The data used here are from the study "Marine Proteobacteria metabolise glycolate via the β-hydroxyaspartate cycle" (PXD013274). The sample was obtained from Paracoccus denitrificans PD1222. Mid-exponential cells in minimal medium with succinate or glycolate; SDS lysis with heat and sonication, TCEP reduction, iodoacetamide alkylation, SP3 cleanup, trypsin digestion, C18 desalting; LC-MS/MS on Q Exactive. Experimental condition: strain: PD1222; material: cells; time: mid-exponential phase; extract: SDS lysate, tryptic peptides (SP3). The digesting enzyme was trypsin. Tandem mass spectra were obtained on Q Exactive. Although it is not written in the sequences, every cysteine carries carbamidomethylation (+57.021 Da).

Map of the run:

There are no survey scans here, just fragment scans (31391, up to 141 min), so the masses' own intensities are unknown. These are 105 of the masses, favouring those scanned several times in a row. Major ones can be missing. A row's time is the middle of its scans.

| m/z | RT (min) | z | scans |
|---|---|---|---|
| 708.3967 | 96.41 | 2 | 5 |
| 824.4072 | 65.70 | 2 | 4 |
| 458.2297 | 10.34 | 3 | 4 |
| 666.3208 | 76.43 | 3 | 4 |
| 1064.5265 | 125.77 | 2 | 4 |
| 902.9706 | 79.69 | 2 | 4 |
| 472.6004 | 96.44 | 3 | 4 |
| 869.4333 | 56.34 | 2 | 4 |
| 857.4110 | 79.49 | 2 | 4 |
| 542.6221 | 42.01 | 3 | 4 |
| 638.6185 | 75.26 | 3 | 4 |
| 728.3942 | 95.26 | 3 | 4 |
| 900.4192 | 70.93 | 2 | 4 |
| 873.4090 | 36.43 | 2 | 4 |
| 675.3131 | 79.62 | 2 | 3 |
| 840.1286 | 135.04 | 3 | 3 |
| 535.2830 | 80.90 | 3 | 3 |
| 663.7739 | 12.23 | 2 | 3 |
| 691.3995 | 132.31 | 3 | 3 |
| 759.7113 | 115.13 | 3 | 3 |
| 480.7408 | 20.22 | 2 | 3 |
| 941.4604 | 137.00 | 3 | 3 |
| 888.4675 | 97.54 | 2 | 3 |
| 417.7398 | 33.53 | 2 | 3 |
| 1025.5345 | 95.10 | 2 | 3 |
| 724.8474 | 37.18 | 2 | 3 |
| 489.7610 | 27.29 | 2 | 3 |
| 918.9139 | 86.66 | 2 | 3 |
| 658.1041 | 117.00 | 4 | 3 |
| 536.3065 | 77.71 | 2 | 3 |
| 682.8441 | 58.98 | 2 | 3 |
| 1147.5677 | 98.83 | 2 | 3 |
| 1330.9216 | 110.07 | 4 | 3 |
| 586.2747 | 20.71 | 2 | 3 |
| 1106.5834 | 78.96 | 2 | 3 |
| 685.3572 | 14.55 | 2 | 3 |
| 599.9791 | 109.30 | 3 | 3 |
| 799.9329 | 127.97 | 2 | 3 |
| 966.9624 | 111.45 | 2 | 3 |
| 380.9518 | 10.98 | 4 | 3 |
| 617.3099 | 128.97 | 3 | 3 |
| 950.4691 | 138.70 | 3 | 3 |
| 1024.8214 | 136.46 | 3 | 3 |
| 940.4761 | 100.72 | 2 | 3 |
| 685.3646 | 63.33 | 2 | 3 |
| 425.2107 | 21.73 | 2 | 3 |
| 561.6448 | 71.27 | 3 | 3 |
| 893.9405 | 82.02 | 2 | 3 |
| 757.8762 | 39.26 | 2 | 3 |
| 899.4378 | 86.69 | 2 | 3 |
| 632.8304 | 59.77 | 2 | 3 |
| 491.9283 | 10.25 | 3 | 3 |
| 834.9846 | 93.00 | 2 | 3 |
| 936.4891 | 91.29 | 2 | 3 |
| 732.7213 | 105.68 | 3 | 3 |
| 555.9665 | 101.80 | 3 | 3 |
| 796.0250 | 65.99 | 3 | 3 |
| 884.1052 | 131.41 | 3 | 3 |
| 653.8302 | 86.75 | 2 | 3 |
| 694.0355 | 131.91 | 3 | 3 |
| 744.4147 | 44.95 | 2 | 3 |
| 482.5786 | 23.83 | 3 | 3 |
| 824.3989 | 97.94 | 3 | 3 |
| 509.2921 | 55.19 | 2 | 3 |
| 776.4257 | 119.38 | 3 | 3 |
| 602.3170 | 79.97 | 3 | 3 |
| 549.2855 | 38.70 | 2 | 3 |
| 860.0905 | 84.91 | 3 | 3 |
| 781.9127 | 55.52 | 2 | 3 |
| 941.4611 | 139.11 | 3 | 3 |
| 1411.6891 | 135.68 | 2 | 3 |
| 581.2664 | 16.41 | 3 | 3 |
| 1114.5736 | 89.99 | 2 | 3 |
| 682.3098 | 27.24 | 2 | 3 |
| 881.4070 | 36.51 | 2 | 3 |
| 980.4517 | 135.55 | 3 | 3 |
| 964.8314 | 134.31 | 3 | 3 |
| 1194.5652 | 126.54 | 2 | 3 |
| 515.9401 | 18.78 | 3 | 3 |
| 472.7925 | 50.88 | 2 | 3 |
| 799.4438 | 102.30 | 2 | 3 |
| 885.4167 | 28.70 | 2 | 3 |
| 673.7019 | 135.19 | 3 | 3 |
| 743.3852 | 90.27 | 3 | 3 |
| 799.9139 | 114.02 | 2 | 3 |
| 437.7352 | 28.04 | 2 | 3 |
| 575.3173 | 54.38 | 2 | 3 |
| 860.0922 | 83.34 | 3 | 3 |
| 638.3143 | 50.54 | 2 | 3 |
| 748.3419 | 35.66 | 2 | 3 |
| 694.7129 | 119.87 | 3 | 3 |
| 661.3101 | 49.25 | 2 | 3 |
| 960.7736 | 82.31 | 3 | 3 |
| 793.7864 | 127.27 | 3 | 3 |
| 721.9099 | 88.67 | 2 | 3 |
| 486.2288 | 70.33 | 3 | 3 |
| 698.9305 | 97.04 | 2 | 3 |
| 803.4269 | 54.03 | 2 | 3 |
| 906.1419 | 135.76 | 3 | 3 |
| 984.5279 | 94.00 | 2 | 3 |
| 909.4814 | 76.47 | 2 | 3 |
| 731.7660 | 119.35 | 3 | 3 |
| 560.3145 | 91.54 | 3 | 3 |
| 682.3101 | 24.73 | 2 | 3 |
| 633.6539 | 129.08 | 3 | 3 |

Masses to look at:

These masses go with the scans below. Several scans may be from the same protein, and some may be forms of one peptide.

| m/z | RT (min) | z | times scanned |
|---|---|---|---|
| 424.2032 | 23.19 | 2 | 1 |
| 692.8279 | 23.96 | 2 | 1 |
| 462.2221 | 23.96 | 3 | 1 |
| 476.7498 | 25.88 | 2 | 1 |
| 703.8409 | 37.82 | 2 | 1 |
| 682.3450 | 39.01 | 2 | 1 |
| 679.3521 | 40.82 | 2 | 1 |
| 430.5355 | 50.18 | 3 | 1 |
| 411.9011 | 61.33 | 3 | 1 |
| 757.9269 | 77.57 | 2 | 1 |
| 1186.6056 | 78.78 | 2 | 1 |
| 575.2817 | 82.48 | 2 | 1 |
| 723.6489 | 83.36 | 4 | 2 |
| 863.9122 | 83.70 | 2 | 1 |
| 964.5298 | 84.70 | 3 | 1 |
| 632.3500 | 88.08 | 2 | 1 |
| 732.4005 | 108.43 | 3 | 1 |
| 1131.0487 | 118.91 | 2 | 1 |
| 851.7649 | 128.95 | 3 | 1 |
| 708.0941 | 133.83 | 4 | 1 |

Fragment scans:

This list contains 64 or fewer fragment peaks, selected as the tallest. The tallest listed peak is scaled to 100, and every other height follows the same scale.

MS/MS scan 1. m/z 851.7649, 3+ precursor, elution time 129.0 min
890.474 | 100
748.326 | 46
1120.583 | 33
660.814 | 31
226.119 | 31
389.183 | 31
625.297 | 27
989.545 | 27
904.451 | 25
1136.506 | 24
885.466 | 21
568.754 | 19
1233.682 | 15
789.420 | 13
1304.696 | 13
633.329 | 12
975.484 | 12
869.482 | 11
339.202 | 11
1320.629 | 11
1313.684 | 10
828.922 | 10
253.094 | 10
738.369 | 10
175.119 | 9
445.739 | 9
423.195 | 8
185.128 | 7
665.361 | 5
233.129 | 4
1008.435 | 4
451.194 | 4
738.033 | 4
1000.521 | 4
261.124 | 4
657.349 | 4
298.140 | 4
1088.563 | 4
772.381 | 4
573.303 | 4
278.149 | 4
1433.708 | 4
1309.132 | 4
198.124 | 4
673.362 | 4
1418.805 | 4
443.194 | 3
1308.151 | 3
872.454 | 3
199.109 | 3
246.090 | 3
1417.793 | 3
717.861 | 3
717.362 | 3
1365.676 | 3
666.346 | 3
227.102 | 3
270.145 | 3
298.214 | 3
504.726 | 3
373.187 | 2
Candidate: HDPTPAEPYQIALMVPQFLTER
Assignment confidence: 99%
Also possible: nothing close
From: Monooxygenase, FAD-binding protein (Pden_3048, A1B6I5)
Fragment assignments: 890.474 (y7+), 748.326 (b7+), 1120.583 (y9+), 660.814 (b12++), 226.119 (internal PQ), 389.183 (internal PYQ), 625.297 (b11++), 989.545 (y8+), 1136.506 (b10+), 568.754 (b10++), 1233.682 (y10+), 1304.696 (y11+), 1320.629 (b12+), 253.094 (b2+), 175.119 (y1+), 445.739 (y7++), 423.195 (b8++), 185.128 (internal IA), 665.361 (y5+), 233.129 (internal PY-CO), 1008.435 (b9+), 451.194 (b4+), 261.124 (internal PY), 298.140 (internal PAE), 573.303 (internal PYQIA), 1433.708 (b13+), 198.124 (internal PQ-CO), 1418.805 (y12+ M+1), 872.454 (y7-H2O+), 199.109 (internal PT), 1417.793 (y12+), 717.861 (b13++ M+1), 717.362 (b13++), 227.102 (internal EP), 270.145 (internal TPA), 298.214 (internal IAL), 504.726 (b9++), 373.187 (internal PQF)

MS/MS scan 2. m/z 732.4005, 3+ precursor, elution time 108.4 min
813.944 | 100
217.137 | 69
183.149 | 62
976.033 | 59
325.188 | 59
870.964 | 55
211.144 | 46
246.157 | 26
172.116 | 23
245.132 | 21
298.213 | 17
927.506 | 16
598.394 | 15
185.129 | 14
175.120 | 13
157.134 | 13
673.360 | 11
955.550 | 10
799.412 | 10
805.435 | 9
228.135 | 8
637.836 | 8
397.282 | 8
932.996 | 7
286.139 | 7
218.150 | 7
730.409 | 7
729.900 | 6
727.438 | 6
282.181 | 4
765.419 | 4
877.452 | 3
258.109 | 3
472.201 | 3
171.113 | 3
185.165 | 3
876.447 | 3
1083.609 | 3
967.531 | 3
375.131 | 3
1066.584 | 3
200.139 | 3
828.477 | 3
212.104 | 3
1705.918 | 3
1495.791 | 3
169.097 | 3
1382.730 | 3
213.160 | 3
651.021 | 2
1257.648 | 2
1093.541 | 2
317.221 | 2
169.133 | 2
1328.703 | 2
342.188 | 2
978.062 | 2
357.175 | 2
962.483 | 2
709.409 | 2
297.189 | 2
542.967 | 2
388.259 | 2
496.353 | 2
Candidate: MLPLNPALAATFRPPVMEAR
Assignment confidence: 99%
Also possible: nothing close
From: aspartate transaminase (Pden_2134, A1B3Y2)
Fragment assignments: 813.944 (y15++), 217.137 (a2+), 183.149 (internal LP-CO), 976.033 (y18++), 325.188 (internal PLN), 870.964 (y16++), 211.144 (internal LP), 246.157 (y2+), 245.132 (b2+), 927.506 (y17++), 185.129 (internal AL), 175.120 (y1+), 157.134 (internal AL-CO), 673.360 (y12++), 799.412 (y7+), 805.435 (y15-NH3++), 228.135 (internal LN), 637.836 (y11++), 729.900 (y13++), 282.181 (internal PAL), 765.419 (y14++), 200.139 (internal LN-CO), 212.104 (internal NP), 169.097 (internal PA), 651.021 (y18+++), 1257.648 (y11-NH3+), 342.188 (b3+)

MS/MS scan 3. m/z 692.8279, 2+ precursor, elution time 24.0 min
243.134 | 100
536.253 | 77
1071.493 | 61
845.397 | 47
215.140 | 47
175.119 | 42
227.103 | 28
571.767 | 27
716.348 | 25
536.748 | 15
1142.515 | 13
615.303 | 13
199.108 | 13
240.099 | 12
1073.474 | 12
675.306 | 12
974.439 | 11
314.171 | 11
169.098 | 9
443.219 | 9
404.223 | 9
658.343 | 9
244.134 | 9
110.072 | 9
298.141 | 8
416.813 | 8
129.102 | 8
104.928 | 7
Candidate: LEAPEETTAHMR
Assignment confidence: 99%
Also possible: nothing close
From: DUF2218 domain-containing protein (Pden_3650, A1B873)
Fragment assignments: 243.134 (b2+), 536.253 (y9++), 1071.493 (y9+), 845.397 (y7+), 215.140 (a2+), 175.119 (y1+), 227.103 (internal PE), 571.767 (y10++), 716.348 (y6+), 1142.515 (y10+), 615.303 (y5+), 199.108 (internal PE-CO), 974.439 (y8+), 314.171 (b3+), 169.098 (internal AP), 443.219 (y3+), 110.072 (immonium H), 298.141 (internal EAP)

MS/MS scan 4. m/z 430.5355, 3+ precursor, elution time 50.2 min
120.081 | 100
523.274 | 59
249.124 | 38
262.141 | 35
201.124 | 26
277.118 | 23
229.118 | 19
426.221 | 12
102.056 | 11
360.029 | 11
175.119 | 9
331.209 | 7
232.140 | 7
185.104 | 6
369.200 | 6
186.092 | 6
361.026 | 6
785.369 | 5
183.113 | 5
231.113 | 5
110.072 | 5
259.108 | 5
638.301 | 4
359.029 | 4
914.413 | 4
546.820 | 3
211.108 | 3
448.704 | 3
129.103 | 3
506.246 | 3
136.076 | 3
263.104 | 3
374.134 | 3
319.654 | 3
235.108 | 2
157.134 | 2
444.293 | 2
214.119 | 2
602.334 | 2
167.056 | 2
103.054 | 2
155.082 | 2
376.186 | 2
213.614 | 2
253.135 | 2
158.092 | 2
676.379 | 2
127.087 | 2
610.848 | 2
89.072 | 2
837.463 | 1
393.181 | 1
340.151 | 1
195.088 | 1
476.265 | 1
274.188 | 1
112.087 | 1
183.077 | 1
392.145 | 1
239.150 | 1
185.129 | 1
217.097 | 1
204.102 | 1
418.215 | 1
Candidate: FEVEFDPGHGR
Assignment confidence: 99%
Also possible: nothing close
From: DUF2218 domain-containing protein (Pden_3650, A1B873)
Fragment assignments: 120.081 (immonium F), 523.274 (y5+), 249.124 (a2+), 262.141 (y5++), 201.124 (internal EV-CO), 277.118 (b2+), 229.118 (internal EV), 426.221 (y4+), 102.056 (immonium E), 175.119 (y1+), 232.140 (y2+), 185.104 (y3++), 369.200 (y3+), 785.369 (y7+), 110.072 (immonium H), 259.108 (b2-H2O+), 638.301 (y6+), 914.413 (y8+), 211.108 (internal EV-H2O), 448.704 (y8-H2O++), 506.246 (y5-NH3+), 263.104 (internal FD), 374.134 (internal EFD-H2O), 319.654 (y6++), 235.108 (internal FD-CO), 155.082 (internal PG), 376.186 (b3+), 213.614 (y4++), 158.092 (y1-NH3+), 127.087 (internal PG-CO), 195.088 (internal GH), 112.087 (immonium R-NH3), 392.145 (internal EFD)

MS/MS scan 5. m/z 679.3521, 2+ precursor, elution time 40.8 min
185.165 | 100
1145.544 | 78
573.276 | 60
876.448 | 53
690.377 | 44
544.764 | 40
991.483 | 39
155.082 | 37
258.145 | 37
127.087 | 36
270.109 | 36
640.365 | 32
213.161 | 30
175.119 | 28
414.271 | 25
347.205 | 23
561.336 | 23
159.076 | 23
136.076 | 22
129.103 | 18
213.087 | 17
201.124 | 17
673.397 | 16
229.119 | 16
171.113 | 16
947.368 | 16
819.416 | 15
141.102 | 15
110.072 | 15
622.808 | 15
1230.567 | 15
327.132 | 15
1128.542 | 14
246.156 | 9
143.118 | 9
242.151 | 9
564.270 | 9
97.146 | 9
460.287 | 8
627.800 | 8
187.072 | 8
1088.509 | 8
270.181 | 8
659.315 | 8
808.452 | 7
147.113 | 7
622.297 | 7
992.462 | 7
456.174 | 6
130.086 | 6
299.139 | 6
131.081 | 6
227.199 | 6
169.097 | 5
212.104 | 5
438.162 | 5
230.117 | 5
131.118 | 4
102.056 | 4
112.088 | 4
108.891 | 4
Candidate: LVGPDGEETLTAR
Assignment confidence: 99%
Also possible: nothing close
From: Monooxygenase, FAD-binding protein (Pden_3048, A1B6I5)
Fragment assignments: 185.165 (a2+), 1145.544 (y11+), 573.276 (y11++), 876.448 (y8+), 690.377 (y6+), 544.764 (y10++), 991.483 (y9+), 155.082 (internal GP), 127.087 (internal GP-CO), 270.109 (internal GPD), 213.161 (b2+), 175.119 (y1+), 347.205 (y3+), 561.336 (y5+), 159.076 (internal GE-CO), 213.087 (internal PD), 819.416 (y7+), 622.808 (y12++), 327.132 (internal GPDG), 246.156 (y2+), 564.270 (y11-H2O++), 460.287 (y4+), 187.072 (internal GE), 1088.509 (y10+), 270.181 (b3+), 102.056 (immonium E), 112.088 (immonium R-NH3)

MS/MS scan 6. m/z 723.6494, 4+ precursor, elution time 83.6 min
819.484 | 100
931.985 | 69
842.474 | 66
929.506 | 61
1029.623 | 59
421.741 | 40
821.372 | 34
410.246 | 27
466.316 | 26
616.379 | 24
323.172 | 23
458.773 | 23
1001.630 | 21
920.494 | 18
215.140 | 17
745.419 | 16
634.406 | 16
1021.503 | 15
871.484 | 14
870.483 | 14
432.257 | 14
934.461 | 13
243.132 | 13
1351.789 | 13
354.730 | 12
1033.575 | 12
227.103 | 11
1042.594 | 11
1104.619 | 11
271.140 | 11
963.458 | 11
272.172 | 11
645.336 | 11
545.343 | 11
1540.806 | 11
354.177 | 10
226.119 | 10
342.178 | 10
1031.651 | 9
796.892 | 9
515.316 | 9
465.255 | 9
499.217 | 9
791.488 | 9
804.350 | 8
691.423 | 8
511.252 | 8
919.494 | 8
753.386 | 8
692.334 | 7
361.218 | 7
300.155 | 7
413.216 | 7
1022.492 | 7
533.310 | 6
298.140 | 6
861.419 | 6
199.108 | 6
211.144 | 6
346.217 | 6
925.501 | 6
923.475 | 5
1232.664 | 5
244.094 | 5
Candidate: RPIVPAGQPLPPQPSANEISPEALASVR
Assignment confidence: 99%
Also possible: nothing close
From: GcrA cell cycle regulator (Pden_2043, A1B3P1)
Fragment assignments: 819.484 (b8+), 931.985 (y18++), 842.474 (y8+), 929.506 (y9+), 1029.623 (b10+), 421.741 (y8++), 410.246 (b8++), 466.316 (b4+), 616.379 (y6+), 323.172 (internal PPQ), 458.773 (b9++), 1001.630 (a10+), 745.419 (y7+), 634.406 (b6+), 432.257 (y4+), 1351.789 (b13+), 227.103 (internal PE), 1042.594 (y10+), 545.343 (y5+), 1540.806 (y15+), 354.177 (internal PAGQ), 226.119 (internal QP), 515.316 (b10++), 465.255 (y9++), 499.217 (internal PSANE), 791.488 (a8+), 691.423 (b7+), 361.218 (y3+), 533.310 (internal PLPPQ), 298.140 (internal PEA), 199.108 (internal PE-CO), 211.144 (internal PI), 346.217 (b7++), 925.501 (b18++), 923.475 (y18-NH3++), 244.094 (internal NE)

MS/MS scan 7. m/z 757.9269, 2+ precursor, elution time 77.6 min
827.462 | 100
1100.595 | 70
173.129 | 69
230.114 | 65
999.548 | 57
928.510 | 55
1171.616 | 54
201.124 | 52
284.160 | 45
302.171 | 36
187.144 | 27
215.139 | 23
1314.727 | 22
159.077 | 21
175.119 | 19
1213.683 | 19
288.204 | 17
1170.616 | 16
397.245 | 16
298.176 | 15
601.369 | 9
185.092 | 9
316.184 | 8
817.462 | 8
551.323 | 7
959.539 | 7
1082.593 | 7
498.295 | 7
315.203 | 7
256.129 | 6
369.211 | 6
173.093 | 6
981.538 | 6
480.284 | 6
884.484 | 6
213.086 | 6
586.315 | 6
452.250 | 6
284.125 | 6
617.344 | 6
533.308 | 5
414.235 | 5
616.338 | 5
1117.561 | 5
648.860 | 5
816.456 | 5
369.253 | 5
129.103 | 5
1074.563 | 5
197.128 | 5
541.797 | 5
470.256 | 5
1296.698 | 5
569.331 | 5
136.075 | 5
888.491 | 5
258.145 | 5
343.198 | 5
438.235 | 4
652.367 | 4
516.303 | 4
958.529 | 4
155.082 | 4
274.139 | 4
Candidate: TVTLTATPEALEIR
Assignment confidence: 99%
Also possible: nothing close
From: DUF2218 domain-containing protein (Pden_3650, A1B873)
Fragment assignments: 827.462 (y7+), 1100.595 (y10+), 173.129 (a2+), 999.548 (y9+), 928.510 (y8+), 201.124 (b2+), 284.160 (b3-H2O+), 302.171 (b3+), 187.144 (internal TL-CO), 215.139 (internal TL), 1314.727 (y12+), 175.119 (y1+), 1213.683 (y11+), 288.204 (y2+), 397.245 (b4-H2O+), 298.176 (internal TLT-H2O), 601.369 (y5+), 316.184 (internal TLT), 1082.593 (y10-H2O+), 498.295 (b5-H2O+), 256.129 (internal TAT-H2O), 173.093 (internal TA), 981.538 (y9-H2O+), 414.235 (y7++), 648.860 (y12-H2O++), 197.128 (internal TL-H2O), 541.797 (y10-H2O++), 569.331 (b6-H2O+), 516.303 (b5+), 155.082 (internal TA-H2O), 274.139 (internal TAT)
Another precursor seems to contribute: TGALPDAATVAAIADR (2+), giving 159.077 (b2+), 230.114 (b3+), 343.198 (b4+), 616.338 (y6+), 816.456 (y8+), 958.529 (y10+), 1170.616 (y12+)

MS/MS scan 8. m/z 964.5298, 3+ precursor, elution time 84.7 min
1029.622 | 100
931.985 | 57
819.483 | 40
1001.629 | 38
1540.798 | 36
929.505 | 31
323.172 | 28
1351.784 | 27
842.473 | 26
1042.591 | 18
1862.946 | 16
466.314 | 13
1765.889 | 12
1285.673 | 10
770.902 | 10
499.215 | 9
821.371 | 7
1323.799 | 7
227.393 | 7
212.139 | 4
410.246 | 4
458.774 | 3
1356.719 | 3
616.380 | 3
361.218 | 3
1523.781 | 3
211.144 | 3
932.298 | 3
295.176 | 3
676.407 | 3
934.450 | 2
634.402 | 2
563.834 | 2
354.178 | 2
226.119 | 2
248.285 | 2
The same neutral mass as scan 6, at another charge. The peaks in common include scan 6's b13+, y3+, y6+, y8+, y9+, y10+, y15+ and y18++.
Candidate: RPIVPAGQPLPPQPSANEISPEALASVR
Assignment confidence: 99%
Also possible: nothing close
From: GcrA cell cycle regulator (Pden_2043, A1B3P1)
Fragment assignments: 1029.622 (b10+), 931.985 (y18++), 819.483 (b8+), 1001.629 (a10+), 1540.798 (y15+), 929.505 (y9+), 323.172 (internal PPQ), 1351.784 (b13+), 842.473 (y8+), 1042.591 (y10+), 1862.946 (y18+), 466.314 (b4+), 1285.673 (y12+), 770.902 (y15++), 499.215 (internal PSANE), 410.246 (b8++), 458.774 (b9++), 1356.719 (y13+), 616.380 (y6+), 361.218 (y3+), 1523.781 (y15-NH3+), 211.144 (internal PI), 634.402 (b6+), 354.178 (internal PAGQ), 226.119 (internal QP)

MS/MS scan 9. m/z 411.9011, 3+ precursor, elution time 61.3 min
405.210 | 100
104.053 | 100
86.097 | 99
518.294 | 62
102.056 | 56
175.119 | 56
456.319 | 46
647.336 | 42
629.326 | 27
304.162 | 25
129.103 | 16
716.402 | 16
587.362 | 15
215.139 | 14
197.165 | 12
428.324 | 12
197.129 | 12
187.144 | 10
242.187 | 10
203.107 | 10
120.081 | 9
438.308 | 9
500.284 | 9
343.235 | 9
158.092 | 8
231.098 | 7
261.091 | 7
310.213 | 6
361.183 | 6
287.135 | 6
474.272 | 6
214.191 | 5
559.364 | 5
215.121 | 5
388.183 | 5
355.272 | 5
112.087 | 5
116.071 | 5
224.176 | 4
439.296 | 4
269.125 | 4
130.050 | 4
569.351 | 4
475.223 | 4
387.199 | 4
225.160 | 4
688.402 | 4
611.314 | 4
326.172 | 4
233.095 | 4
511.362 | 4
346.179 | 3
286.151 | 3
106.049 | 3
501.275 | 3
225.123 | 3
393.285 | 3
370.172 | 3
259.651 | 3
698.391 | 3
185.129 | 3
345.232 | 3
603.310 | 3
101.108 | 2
Candidate: KLTLMELTER
Assignment confidence: 99%
Also possible: nothing close
From: GcrA cell cycle regulator (Pden_2043, A1B3P1)
Fragment assignments: 405.210 (y3+), 104.053 (immonium M), 86.097 (immonium L/I), 518.294 (y4+), 102.056 (immonium E), 175.119 (y1+), 456.319 (b4+), 647.336 (y5+), 629.326 (y5-H2O+), 304.162 (y2+), 716.402 (b6+), 587.362 (b5+), 215.139 (internal LT), 428.324 (a4+), 197.129 (internal LT-H2O), 187.144 (internal LT-CO), 242.187 (b2+), 203.107 (y3++), 438.308 (b4-H2O+), 500.284 (y4-H2O+), 343.235 (b3+), 158.092 (y1-NH3+), 231.098 (internal TE), 261.091 (internal ME), 287.135 (y2-NH3+), 214.191 (a2+), 559.364 (a5+), 388.183 (y3-NH3+), 112.087 (immonium R-NH3), 224.176 (b2-H2O+), 439.296 (b4-NH3+), 569.351 (b5-H2O+), 475.223 (internal TLME), 387.199 (y3-H2O+), 225.160 (b2-NH3+), 233.095 (internal ME-CO), 346.179 (internal TLM), 286.151 (y2-H2O+), 259.651 (y4++), 698.391 (b6-H2O+), 101.108 (a1+)

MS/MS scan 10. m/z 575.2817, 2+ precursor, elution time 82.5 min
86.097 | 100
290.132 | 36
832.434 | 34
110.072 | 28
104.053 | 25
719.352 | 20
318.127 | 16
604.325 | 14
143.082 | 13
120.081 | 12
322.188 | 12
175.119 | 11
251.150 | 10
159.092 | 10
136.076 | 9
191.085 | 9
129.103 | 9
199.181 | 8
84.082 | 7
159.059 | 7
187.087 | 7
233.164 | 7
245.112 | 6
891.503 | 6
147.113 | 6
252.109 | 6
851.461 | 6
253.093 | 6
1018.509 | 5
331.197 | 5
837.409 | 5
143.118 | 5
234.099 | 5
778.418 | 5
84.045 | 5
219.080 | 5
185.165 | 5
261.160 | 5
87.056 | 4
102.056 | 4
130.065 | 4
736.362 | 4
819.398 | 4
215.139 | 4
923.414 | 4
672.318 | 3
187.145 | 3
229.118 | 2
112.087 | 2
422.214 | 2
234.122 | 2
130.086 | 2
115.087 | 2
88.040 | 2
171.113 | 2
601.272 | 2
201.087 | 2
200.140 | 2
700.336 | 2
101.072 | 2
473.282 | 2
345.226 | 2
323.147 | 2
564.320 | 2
Candidate: MWLDMQGIR
Assignment confidence: 99%
Also possible: nothing close
From: aspartate transaminase (Pden_2134, A1B3Y2)
Fragment assignments: 86.097 (immonium L/I), 290.132 (a2+), 832.434 (y7+), 104.053 (immonium M), 719.352 (y6+), 318.127 (b2+), 604.325 (y5+), 175.119 (y1+), 159.092 (immonium W), 1018.509 (y8+), 143.118 (internal GI-CO), 84.045 (immonium Q-NH3), 229.118 (internal LD), 112.087 (immonium R-NH3), 88.040 (immonium D), 171.113 (internal GI), 101.072 (immonium Q), 473.282 (y4+), 345.226 (y3+)

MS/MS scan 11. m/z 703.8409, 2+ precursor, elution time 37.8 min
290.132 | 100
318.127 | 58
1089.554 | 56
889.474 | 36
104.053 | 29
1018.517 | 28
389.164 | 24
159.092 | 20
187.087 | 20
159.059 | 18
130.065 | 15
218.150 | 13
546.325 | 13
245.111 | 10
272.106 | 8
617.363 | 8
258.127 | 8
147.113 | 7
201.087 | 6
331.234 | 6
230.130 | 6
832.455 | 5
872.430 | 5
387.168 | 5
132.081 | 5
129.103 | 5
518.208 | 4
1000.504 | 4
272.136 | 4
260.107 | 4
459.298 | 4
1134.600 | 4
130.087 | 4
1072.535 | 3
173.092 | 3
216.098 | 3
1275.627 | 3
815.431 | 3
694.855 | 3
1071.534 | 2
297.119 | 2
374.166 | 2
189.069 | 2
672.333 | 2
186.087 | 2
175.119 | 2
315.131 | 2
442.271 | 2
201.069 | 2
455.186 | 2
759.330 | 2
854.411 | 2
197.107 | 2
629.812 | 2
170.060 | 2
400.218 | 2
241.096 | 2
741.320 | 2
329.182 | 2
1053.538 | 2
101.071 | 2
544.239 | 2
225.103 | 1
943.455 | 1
Candidate: MWAEGQSASQIAK
Assignment confidence: 99%
Also possible: nothing close
From: GcrA cell cycle regulator (Pden_2043, A1B3P1)
Fragment assignments: 290.132 (a2+), 318.127 (b2+), 1089.554 (y11+), 889.474 (y9+), 104.053 (immonium M), 1018.517 (y10+), 389.164 (b3+), 159.092 (immonium W), 218.150 (y2+), 546.325 (y5+), 617.363 (y6+), 147.113 (y1+), 201.087 (internal AE), 331.234 (y3+), 832.455 (y8+), 387.168 (internal WAE), 129.103 (y1-H2O+), 518.208 (b4+), 1000.504 (y10-H2O+), 459.298 (y4+), 130.087 (y1-NH3+), 1072.535 (y11-NH3+), 173.092 (internal AE-CO), 216.098 (internal QS), 1275.627 (y12+), 815.431 (y8-NH3+), 1071.534 (y11-H2O+), 297.119 (internal EGQ-H2O), 374.166 (internal QSAS), 186.087 (internal GQ), 315.131 (internal EGQ), 442.271 (y4-NH3+), 629.812 (y12-NH3++), 400.218 (internal ASQI), 329.182 (internal SQI), 101.071 (immonium Q)

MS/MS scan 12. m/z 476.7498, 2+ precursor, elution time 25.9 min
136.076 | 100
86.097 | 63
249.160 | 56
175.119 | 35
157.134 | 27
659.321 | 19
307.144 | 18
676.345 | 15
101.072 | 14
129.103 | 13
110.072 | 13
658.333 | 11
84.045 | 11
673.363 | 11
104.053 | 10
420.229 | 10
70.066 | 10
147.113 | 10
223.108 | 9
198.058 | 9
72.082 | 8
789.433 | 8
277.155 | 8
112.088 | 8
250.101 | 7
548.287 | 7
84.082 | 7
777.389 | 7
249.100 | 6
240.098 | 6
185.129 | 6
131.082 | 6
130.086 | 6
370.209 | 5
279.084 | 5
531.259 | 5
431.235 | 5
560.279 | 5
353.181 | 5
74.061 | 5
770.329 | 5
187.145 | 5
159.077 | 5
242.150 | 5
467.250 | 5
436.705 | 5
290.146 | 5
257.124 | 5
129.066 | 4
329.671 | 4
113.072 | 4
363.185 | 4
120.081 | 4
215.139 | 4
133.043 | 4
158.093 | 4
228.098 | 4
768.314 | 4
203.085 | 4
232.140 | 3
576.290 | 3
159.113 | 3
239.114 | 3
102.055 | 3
Candidate: YLQQLCK
Assignment confidence: 99%
Also possible: nothing close
From: DUF2218 domain-containing protein (Pden_3650, A1B873)
Fragment assignments: 136.076 (immonium Y), 86.097 (immonium L/I), 249.160 (a2+), 659.321 (y5-NH3+), 307.144 (y2+), 676.345 (y5+), 101.072 (immonium Q), 129.103 (y1-H2O+), 84.045 (immonium Q-NH3), 420.229 (y3+), 147.113 (y1+), 789.433 (y6+), 277.155 (b2+), 548.287 (y4+), 84.082 (immonium K-NH3), 130.086 (y1-NH3+), 370.209 (internal LQQ), 531.259 (y4-NH3+), 242.150 (internal LQ), 257.124 (internal QQ), 133.043 (immonium C(cam))

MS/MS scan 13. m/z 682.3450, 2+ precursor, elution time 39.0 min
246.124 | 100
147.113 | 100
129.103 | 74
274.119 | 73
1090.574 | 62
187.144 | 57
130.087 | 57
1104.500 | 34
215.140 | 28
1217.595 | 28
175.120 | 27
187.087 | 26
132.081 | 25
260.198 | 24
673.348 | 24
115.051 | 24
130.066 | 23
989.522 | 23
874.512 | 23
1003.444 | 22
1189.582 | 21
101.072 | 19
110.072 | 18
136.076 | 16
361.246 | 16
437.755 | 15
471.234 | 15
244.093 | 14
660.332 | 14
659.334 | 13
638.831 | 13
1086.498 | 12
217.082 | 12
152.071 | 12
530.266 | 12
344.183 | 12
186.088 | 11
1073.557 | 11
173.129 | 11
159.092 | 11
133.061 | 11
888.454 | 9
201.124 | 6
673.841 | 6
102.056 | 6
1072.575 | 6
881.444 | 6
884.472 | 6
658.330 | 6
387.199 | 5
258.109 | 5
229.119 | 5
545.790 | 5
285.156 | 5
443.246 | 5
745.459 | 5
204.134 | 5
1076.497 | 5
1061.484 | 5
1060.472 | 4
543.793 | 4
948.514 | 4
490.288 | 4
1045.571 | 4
Candidate: SWTDERVETLK
Assignment confidence: 99%
Also possible: nothing close
From: GcrA cell cycle regulator (Pden_2043, A1B3P1)
Fragment assignments: 246.124 (a2+), 147.113 (y1+), 129.103 (y1-H2O+), 274.119 (b2+), 1090.574 (y9+), 187.144 (internal TL-CO), 130.087 (y1-NH3+), 1104.500 (b9+), 215.140 (internal TL), 1217.595 (b10+), 260.198 (y2+), 673.348 (p-H2O++), 989.522 (y8+), 874.512 (y7+), 1003.444 (b8+), 1189.582 (a10+), 361.246 (y3+), 437.755 (y7++), 638.831 (y10++), 1086.498 (b9-H2O+), 217.082 (internal TD), 344.183 (internal ETL), 1073.557 (y9-NH3+), 159.092 (immonium W), 201.124 (internal VE-CO), 673.841 (p-NH3++), 102.056 (immonium E), 1072.575 (y9-H2O+), 229.119 (internal VE), 545.790 (y9++), 745.459 (y6+), 1076.497 (a9+), 490.288 (y4+)

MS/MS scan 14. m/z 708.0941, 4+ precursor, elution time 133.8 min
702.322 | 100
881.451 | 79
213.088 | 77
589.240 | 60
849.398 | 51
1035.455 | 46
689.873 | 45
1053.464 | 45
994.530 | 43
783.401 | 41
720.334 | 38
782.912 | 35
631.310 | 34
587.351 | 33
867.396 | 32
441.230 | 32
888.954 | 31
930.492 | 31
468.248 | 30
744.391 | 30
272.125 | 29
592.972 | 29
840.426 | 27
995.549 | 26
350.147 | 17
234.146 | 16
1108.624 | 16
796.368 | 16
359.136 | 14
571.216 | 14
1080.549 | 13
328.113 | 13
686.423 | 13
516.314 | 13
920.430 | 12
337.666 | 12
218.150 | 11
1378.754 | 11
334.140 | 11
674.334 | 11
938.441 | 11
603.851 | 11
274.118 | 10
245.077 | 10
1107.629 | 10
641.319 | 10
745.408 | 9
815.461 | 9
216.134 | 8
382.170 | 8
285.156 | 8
Candidate: EGAPHDLFADPDWGDVLIHLYSFSK
Assignment confidence: 99%
Also possible: nothing close
From: aspartate transaminase (Pden_2134, A1B3Y2)
Fragment assignments: 702.322 (b7-H2O+), 881.451 (y7+), 213.088 (internal DP), 589.240 (b6-H2O+), 849.398 (b8-H2O+), 1035.455 (b10-H2O+), 689.873 (y12++), 1053.464 (b10+), 994.530 (y8+), 720.334 (b7+), 782.912 (y13++), 631.310 (y5+), 867.396 (b8+), 441.230 (y7++), 888.954 (y15++), 468.248 (y4+), 744.391 (y6+), 272.125 (internal GDV), 592.972 (y15+++), 840.426 (y14++), 350.147 (internal PHD), 234.146 (y2+), 359.136 (internal DWG), 571.216 (internal PDWGD), 328.113 (internal DPD), 920.430 (b9-H2O+), 1378.754 (y12+), 334.140 (internal FAD), 938.441 (b9+), 603.851 (y10++), 1107.629 (y9+), 216.134 (y2-H2O+)
Another precursor seems to contribute: GNLNPVDGLAEIDEVAAQVAK (3+), giving 218.150 (y2+), 285.156 (b3+), 516.314 (y5+), 587.351 (y6+), 686.423 (y7+), 815.461 (y8+), 930.492 (y9+)

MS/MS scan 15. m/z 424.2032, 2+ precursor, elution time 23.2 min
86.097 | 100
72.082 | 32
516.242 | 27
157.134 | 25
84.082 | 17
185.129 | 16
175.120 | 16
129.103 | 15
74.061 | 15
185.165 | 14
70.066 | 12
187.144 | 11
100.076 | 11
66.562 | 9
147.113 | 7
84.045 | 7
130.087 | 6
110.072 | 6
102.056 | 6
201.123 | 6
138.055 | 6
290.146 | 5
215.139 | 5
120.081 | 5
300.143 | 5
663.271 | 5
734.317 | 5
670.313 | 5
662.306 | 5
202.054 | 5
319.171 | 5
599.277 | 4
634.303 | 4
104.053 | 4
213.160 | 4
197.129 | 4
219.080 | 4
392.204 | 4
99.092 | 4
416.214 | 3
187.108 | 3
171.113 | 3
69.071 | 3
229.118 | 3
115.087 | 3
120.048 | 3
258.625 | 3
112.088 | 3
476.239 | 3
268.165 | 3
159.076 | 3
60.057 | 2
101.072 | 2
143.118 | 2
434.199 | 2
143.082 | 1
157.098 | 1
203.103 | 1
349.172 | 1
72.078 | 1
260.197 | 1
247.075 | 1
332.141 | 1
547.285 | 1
Candidate: IAM[+15.9949]PEDR
Assignment confidence: 99%
Also possible: nothing close
From: DUF2218 domain-containing protein (Pden_3650, A1B873)
Fragment assignments: 86.097 (immonium L/I), 516.242 (y4+), 157.134 (a2+), 185.129 (b2+), 175.120 (y1+), 70.066 (immonium P), 84.045 (immonium E-H2O), 102.056 (immonium E), 290.146 (y2+), 300.143 (y5-CH4SO++), 663.271 (y5+), 734.317 (y6+), 670.313 (y6-CH4SO+), 599.277 (y5-CH4SO+), 104.053 (immonium M), 219.080 (internal AM[+15.9949]), 392.204 (p-CH4SO++), 258.625 (y4++), 112.088 (immonium R-NH3), 268.165 (b3-CH4SO+), 332.141 (y5++)

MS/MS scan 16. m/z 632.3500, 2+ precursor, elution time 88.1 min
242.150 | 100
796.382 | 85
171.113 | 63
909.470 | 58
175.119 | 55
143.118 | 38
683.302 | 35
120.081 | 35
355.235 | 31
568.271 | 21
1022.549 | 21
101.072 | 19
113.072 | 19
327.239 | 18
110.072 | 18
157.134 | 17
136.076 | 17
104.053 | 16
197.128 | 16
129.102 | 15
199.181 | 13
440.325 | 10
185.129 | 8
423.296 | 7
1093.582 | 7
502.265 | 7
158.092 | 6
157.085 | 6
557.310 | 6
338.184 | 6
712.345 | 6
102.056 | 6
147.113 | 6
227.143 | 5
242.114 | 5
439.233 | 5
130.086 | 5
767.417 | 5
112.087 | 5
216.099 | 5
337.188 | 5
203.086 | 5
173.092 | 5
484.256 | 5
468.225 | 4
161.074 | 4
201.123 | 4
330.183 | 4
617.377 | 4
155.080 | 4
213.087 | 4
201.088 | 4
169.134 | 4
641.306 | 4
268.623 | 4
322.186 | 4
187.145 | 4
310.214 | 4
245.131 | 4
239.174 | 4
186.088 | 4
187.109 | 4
Candidate: GLALILDETYR
Assignment confidence: 99%
Also possible: nothing close
From: aspartate transaminase (Pden_2134, A1B3Y2)
Fragment assignments: 242.150 (b3+), 796.382 (y6+), 171.113 (b2+), 909.470 (y7+), 175.119 (y1+), 143.118 (a2+), 683.302 (y5+), 355.235 (b4+), 568.271 (y4+), 1022.549 (y8+), 327.239 (a4+), 157.134 (internal LA-CO), 136.076 (immonium Y), 185.129 (internal LA), 1093.582 (y9+), 158.092 (y1-NH3+), 338.184 (y2+), 102.056 (immonium E), 439.233 (y3+), 112.087 (immonium R-NH3)

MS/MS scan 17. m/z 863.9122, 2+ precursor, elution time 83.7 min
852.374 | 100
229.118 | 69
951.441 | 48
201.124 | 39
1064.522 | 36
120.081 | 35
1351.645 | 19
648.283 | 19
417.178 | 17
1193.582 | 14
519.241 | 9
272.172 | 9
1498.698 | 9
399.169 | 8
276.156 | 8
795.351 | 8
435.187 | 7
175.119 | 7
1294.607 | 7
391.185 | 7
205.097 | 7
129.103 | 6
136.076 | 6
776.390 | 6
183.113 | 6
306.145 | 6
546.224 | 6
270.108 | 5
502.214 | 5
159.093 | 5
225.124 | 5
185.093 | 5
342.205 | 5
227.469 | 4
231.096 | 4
Candidate: VEFGTELVGFEQDEK
Assignment confidence: 99%
Also possible: nothing close
From: Monooxygenase, FAD-binding protein (Pden_3048, A1B6I5)
Fragment assignments: 852.374 (y7+), 229.118 (b2+), 951.441 (y8+), 201.124 (a2+), 1064.522 (y9+), 120.081 (immonium F), 1351.645 (y12+), 648.283 (y5+), 1193.582 (y10+), 519.241 (y4+), 1498.698 (y13+), 276.156 (y2+), 795.351 (y6+), 435.187 (internal EFGT), 1294.607 (y11+), 391.185 (y3+), 205.097 (internal FG), 129.103 (y1-H2O+), 776.390 (b7+), 306.145 (internal FGT), 502.214 (y4-NH3+), 342.205 (internal ELV), 231.096 (internal TE)

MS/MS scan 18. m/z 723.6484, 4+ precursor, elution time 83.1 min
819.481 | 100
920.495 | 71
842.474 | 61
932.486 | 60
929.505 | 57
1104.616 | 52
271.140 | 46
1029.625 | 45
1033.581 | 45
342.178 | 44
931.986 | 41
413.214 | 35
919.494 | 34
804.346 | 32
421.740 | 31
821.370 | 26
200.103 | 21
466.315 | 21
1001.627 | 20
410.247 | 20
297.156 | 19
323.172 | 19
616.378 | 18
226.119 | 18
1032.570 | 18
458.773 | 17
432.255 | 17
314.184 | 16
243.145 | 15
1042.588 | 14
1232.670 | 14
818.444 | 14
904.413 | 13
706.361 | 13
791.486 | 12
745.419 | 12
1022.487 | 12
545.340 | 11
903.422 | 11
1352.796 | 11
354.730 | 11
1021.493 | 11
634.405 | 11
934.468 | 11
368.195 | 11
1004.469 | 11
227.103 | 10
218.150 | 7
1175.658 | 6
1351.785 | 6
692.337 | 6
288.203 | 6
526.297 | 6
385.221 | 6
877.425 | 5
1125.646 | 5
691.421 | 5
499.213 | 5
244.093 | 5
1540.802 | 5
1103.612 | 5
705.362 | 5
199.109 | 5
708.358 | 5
The same neutral mass as scan 8, in a different charge state, but 2 min earlier. Recurring here: scan 8's b10+, b13+, y6+, y8+, y9+, y10+, y15+ and y18++.
Candidate: RPIVPAGQPLPPQPSANEISPEALASVR
Assignment confidence: 99%
Also possible: nothing close
From: GcrA cell cycle regulator (Pden_2043, A1B3P1)
Fragment assignments: 819.481 (b8+), 842.474 (y8+), 932.486 (y18++ M+1), 929.505 (y9+), 1029.625 (b10+), 931.986 (y18++), 421.740 (y8++), 466.315 (b4+), 1001.627 (a10+), 410.247 (b8++), 323.172 (internal PPQ), 616.378 (y6+), 226.119 (internal PAG), 458.773 (b9++), 432.255 (y4+), 1042.588 (y10+), 791.486 (a8+), 745.419 (y7+), 545.340 (y5+), 634.405 (b6+), 1351.785 (b13+), 691.421 (b7+), 499.213 (internal PSANE), 1540.802 (y15+)

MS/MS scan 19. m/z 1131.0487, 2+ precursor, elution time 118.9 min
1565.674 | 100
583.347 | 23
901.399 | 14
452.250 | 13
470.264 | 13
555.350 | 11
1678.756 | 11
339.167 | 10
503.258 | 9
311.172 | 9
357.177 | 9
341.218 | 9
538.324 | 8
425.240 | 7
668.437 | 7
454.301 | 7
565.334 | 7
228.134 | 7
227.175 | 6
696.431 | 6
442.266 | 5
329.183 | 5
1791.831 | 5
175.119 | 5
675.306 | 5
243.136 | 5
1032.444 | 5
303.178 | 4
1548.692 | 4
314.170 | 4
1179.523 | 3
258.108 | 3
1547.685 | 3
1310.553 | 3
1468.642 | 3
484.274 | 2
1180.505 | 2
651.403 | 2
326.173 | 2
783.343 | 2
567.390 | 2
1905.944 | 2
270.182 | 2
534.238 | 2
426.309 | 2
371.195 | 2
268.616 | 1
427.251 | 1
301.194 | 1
Candidate: EAGVLLLPGTMFMPEGDAEGAR
Assignment confidence: 99%
Also possible: nothing close
From: aspartate transaminase (Pden_2134, A1B3Y2)
Fragment assignments: 1565.674 (y15+), 583.347 (b6+), 901.399 (y9+), 452.250 (b5-H2O+), 470.264 (b5+), 555.350 (a6+), 1678.756 (y16+), 339.167 (b4-H2O+), 503.258 (y5+), 357.177 (b4+), 341.218 (internal AGVL), 668.437 (a7+), 565.334 (b6-H2O+), 228.134 (internal AGV), 227.175 (internal LL), 696.431 (b7+), 442.266 (a5+), 329.183 (a4+), 1791.831 (y17+), 175.119 (y1+), 675.306 (y7+), 1032.444 (y10+), 303.178 (y3+), 1179.523 (y11+), 258.108 (b3+), 1310.553 (y12+), 783.343 (y15++), 270.182 (internal GVL), 534.238 (internal PGTMF)

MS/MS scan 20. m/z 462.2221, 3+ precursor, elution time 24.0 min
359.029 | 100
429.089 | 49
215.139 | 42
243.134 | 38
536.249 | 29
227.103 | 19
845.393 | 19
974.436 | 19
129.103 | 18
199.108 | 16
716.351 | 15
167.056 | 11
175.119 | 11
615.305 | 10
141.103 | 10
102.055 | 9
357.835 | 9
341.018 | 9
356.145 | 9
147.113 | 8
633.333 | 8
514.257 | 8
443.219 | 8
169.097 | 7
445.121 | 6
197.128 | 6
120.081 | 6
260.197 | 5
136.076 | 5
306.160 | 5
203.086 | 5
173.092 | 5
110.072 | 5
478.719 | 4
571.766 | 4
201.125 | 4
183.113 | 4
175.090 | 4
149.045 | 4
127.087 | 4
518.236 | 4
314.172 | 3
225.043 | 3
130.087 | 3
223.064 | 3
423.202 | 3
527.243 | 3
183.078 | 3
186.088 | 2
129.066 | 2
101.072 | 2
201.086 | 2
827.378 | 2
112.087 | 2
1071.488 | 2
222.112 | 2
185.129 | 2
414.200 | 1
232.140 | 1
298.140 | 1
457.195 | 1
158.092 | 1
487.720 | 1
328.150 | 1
The same neutral mass as scan 3, at another charge and at about the same time. The peaks in common include that scan's y3+, y5+, y6+, y7+, y8+, y9+, y9++ and y10++.
Candidate: LEAPEETTAHMR
Assignment confidence: 99%
Also possible: nothing close
From: DUF2218 domain-containing protein (Pden_3650, A1B873)
Fragment assignments: 215.139 (a2+), 243.134 (b2+), 536.249 (y9++), 845.393 (y7+), 974.436 (y8+), 716.351 (y6+), 175.119 (y1+), 615.305 (y5+), 102.055 (immonium E), 357.835 (y9+++), 356.145 (internal PEE), 514.257 (y4+), 443.219 (y3+), 306.160 (y2+), 110.072 (immonium H), 478.719 (y8-H2O++), 571.766 (y10++), 314.172 (b3+), 423.202 (y7++), 527.243 (y9-H2O++), 827.378 (y7-H2O+), 112.087 (immonium R-NH3), 1071.488 (y9+), 222.112 (y3++), 414.200 (y7-H2O++), 298.140 (internal EAP), 457.195 (internal PEET), 158.092 (y1-NH3+), 487.720 (y8++)

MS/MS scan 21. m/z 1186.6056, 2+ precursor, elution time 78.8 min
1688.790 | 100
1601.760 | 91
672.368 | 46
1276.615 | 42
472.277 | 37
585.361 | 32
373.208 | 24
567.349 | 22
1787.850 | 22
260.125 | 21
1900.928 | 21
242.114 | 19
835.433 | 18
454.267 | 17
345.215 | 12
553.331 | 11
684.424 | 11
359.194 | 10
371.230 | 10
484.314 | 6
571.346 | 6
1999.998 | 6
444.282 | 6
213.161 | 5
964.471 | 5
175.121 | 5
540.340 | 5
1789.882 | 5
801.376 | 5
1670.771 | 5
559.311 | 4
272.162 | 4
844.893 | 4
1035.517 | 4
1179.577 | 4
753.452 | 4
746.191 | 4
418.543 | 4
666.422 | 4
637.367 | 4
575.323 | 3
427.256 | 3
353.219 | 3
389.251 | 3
Candidate: TSAIVLVSPNNPSGAEYPGETLR
Assignment confidence: 99%
Also possible: nothing close
From: aspartate transaminase (Pden_2134, A1B3Y2)
Fragment assignments: 1688.790 (y16+), 1601.760 (y15+), 672.368 (y6+), 1276.615 (y12+), 472.277 (b5+), 585.361 (b6+), 373.208 (b4+), 567.349 (b6-H2O+), 1787.850 (y17+), 260.125 (b3+), 1900.928 (y18+), 242.114 (b3-H2O+), 835.433 (y7+), 454.267 (b5-H2O+), 345.215 (a4+), 684.424 (b7+), 371.230 (internal SAIV), 1999.998 (y19+), 444.282 (a5+), 213.161 (internal IV), 964.471 (y8+), 175.121 (y1+), 801.376 (y15++), 1670.771 (y16-H2O+), 272.162 (internal SAI), 844.893 (y16++), 1035.517 (y9+), 1179.577 (y11+), 753.452 (b8-H2O+), 666.422 (b7-H2O+), 575.323 (y5+), 389.251 (y3+)

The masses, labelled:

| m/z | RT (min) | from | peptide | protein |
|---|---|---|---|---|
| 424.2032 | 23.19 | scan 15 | IAM[+15.9949]PEDR | DUF2218 domain-containing protein (A1B873) |
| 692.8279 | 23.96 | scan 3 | LEAPEETTAHMR | DUF2218 domain-containing protein (A1B873) |
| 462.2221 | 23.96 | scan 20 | LEAPEETTAHMR | DUF2218 domain-containing protein (A1B873) |
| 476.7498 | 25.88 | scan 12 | YLQQLCK | DUF2218 domain-containing protein (A1B873) |
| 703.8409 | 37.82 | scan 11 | MWAEGQSASQIAK | GcrA cell cycle regulator (A1B3P1) |
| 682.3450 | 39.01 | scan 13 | SWTDERVETLK | GcrA cell cycle regulator (A1B3P1) |
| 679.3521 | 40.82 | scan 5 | LVGPDGEETLTAR | Monooxygenase, FAD-binding protein (A1B6I5) |
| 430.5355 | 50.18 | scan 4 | FEVEFDPGHGR | DUF2218 domain-containing protein (A1B873) |
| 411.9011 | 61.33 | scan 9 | KLTLMELTER | GcrA cell cycle regulator (A1B3P1) |
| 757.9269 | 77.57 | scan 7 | TVTLTATPEALEIR | DUF2218 domain-containing protein (A1B873) |
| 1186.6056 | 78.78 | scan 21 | TSAIVLVSPNNPSGAEYPGETLR | aspartate transaminase (A1B3Y2) |
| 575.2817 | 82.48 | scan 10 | MWLDMQGIR | aspartate transaminase (A1B3Y2) |
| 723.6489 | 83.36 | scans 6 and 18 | RPIVPAGQPLPPQPSANEISPEALASVR | GcrA cell cycle regulator (A1B3P1) |
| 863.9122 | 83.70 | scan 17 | VEFGTELVGFEQDEK | Monooxygenase, FAD-binding protein (A1B6I5) |
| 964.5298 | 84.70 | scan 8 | RPIVPAGQPLPPQPSANEISPEALASVR | GcrA cell cycle regulator (A1B3P1) |
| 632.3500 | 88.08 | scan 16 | GLALILDETYR | aspartate transaminase (A1B3Y2) |
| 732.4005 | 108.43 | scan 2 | MLPLNPALAATFRPPVMEAR | aspartate transaminase (A1B3Y2) |
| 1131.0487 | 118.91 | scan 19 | EAGVLLLPGTMFMPEGDAEGAR | aspartate transaminase (A1B3Y2) |
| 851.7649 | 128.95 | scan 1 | HDPTPAEPYQIALMVPQFLTER | Monooxygenase, FAD-binding protein (A1B6I5) |
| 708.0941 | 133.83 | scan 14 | EGAPHDLFADPDWGDVLIHLYSFSK | aspartate transaminase (A1B3Y2) |

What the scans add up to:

- Scans 1, 5 and 17: 3 peptides of Monooxygenase, FAD-binding protein (Pden_3048, A1B6I5). These scans cover residues 95-116, 129-143 and 149-161 of its 506 residues.
- Scans 2, 10, 14, 16, 19 and 21: 6 peptides of aspartate transaminase (Pden_2134, A1B3Y2). These scans cover residues 1-20, 133-141, 166-188, 198-208, 214-238 and 344-365 of its 391 residues.
- Scans 3, 4, 7, 12, 15 and 20: 5 peptides of DUF2218 domain-containing protein (Pden_3650, A1B873). These scans cover residues 20-26 and 32-75 of its 98 residues.
- Scans 6, 8, 9, 11, 13 and 18: 4 peptides of GcrA cell cycle regulator (Pden_2043, A1B3P1). These scans cover residues 2-12, 14-26, 110-137 and 145-154 of its 201 residues.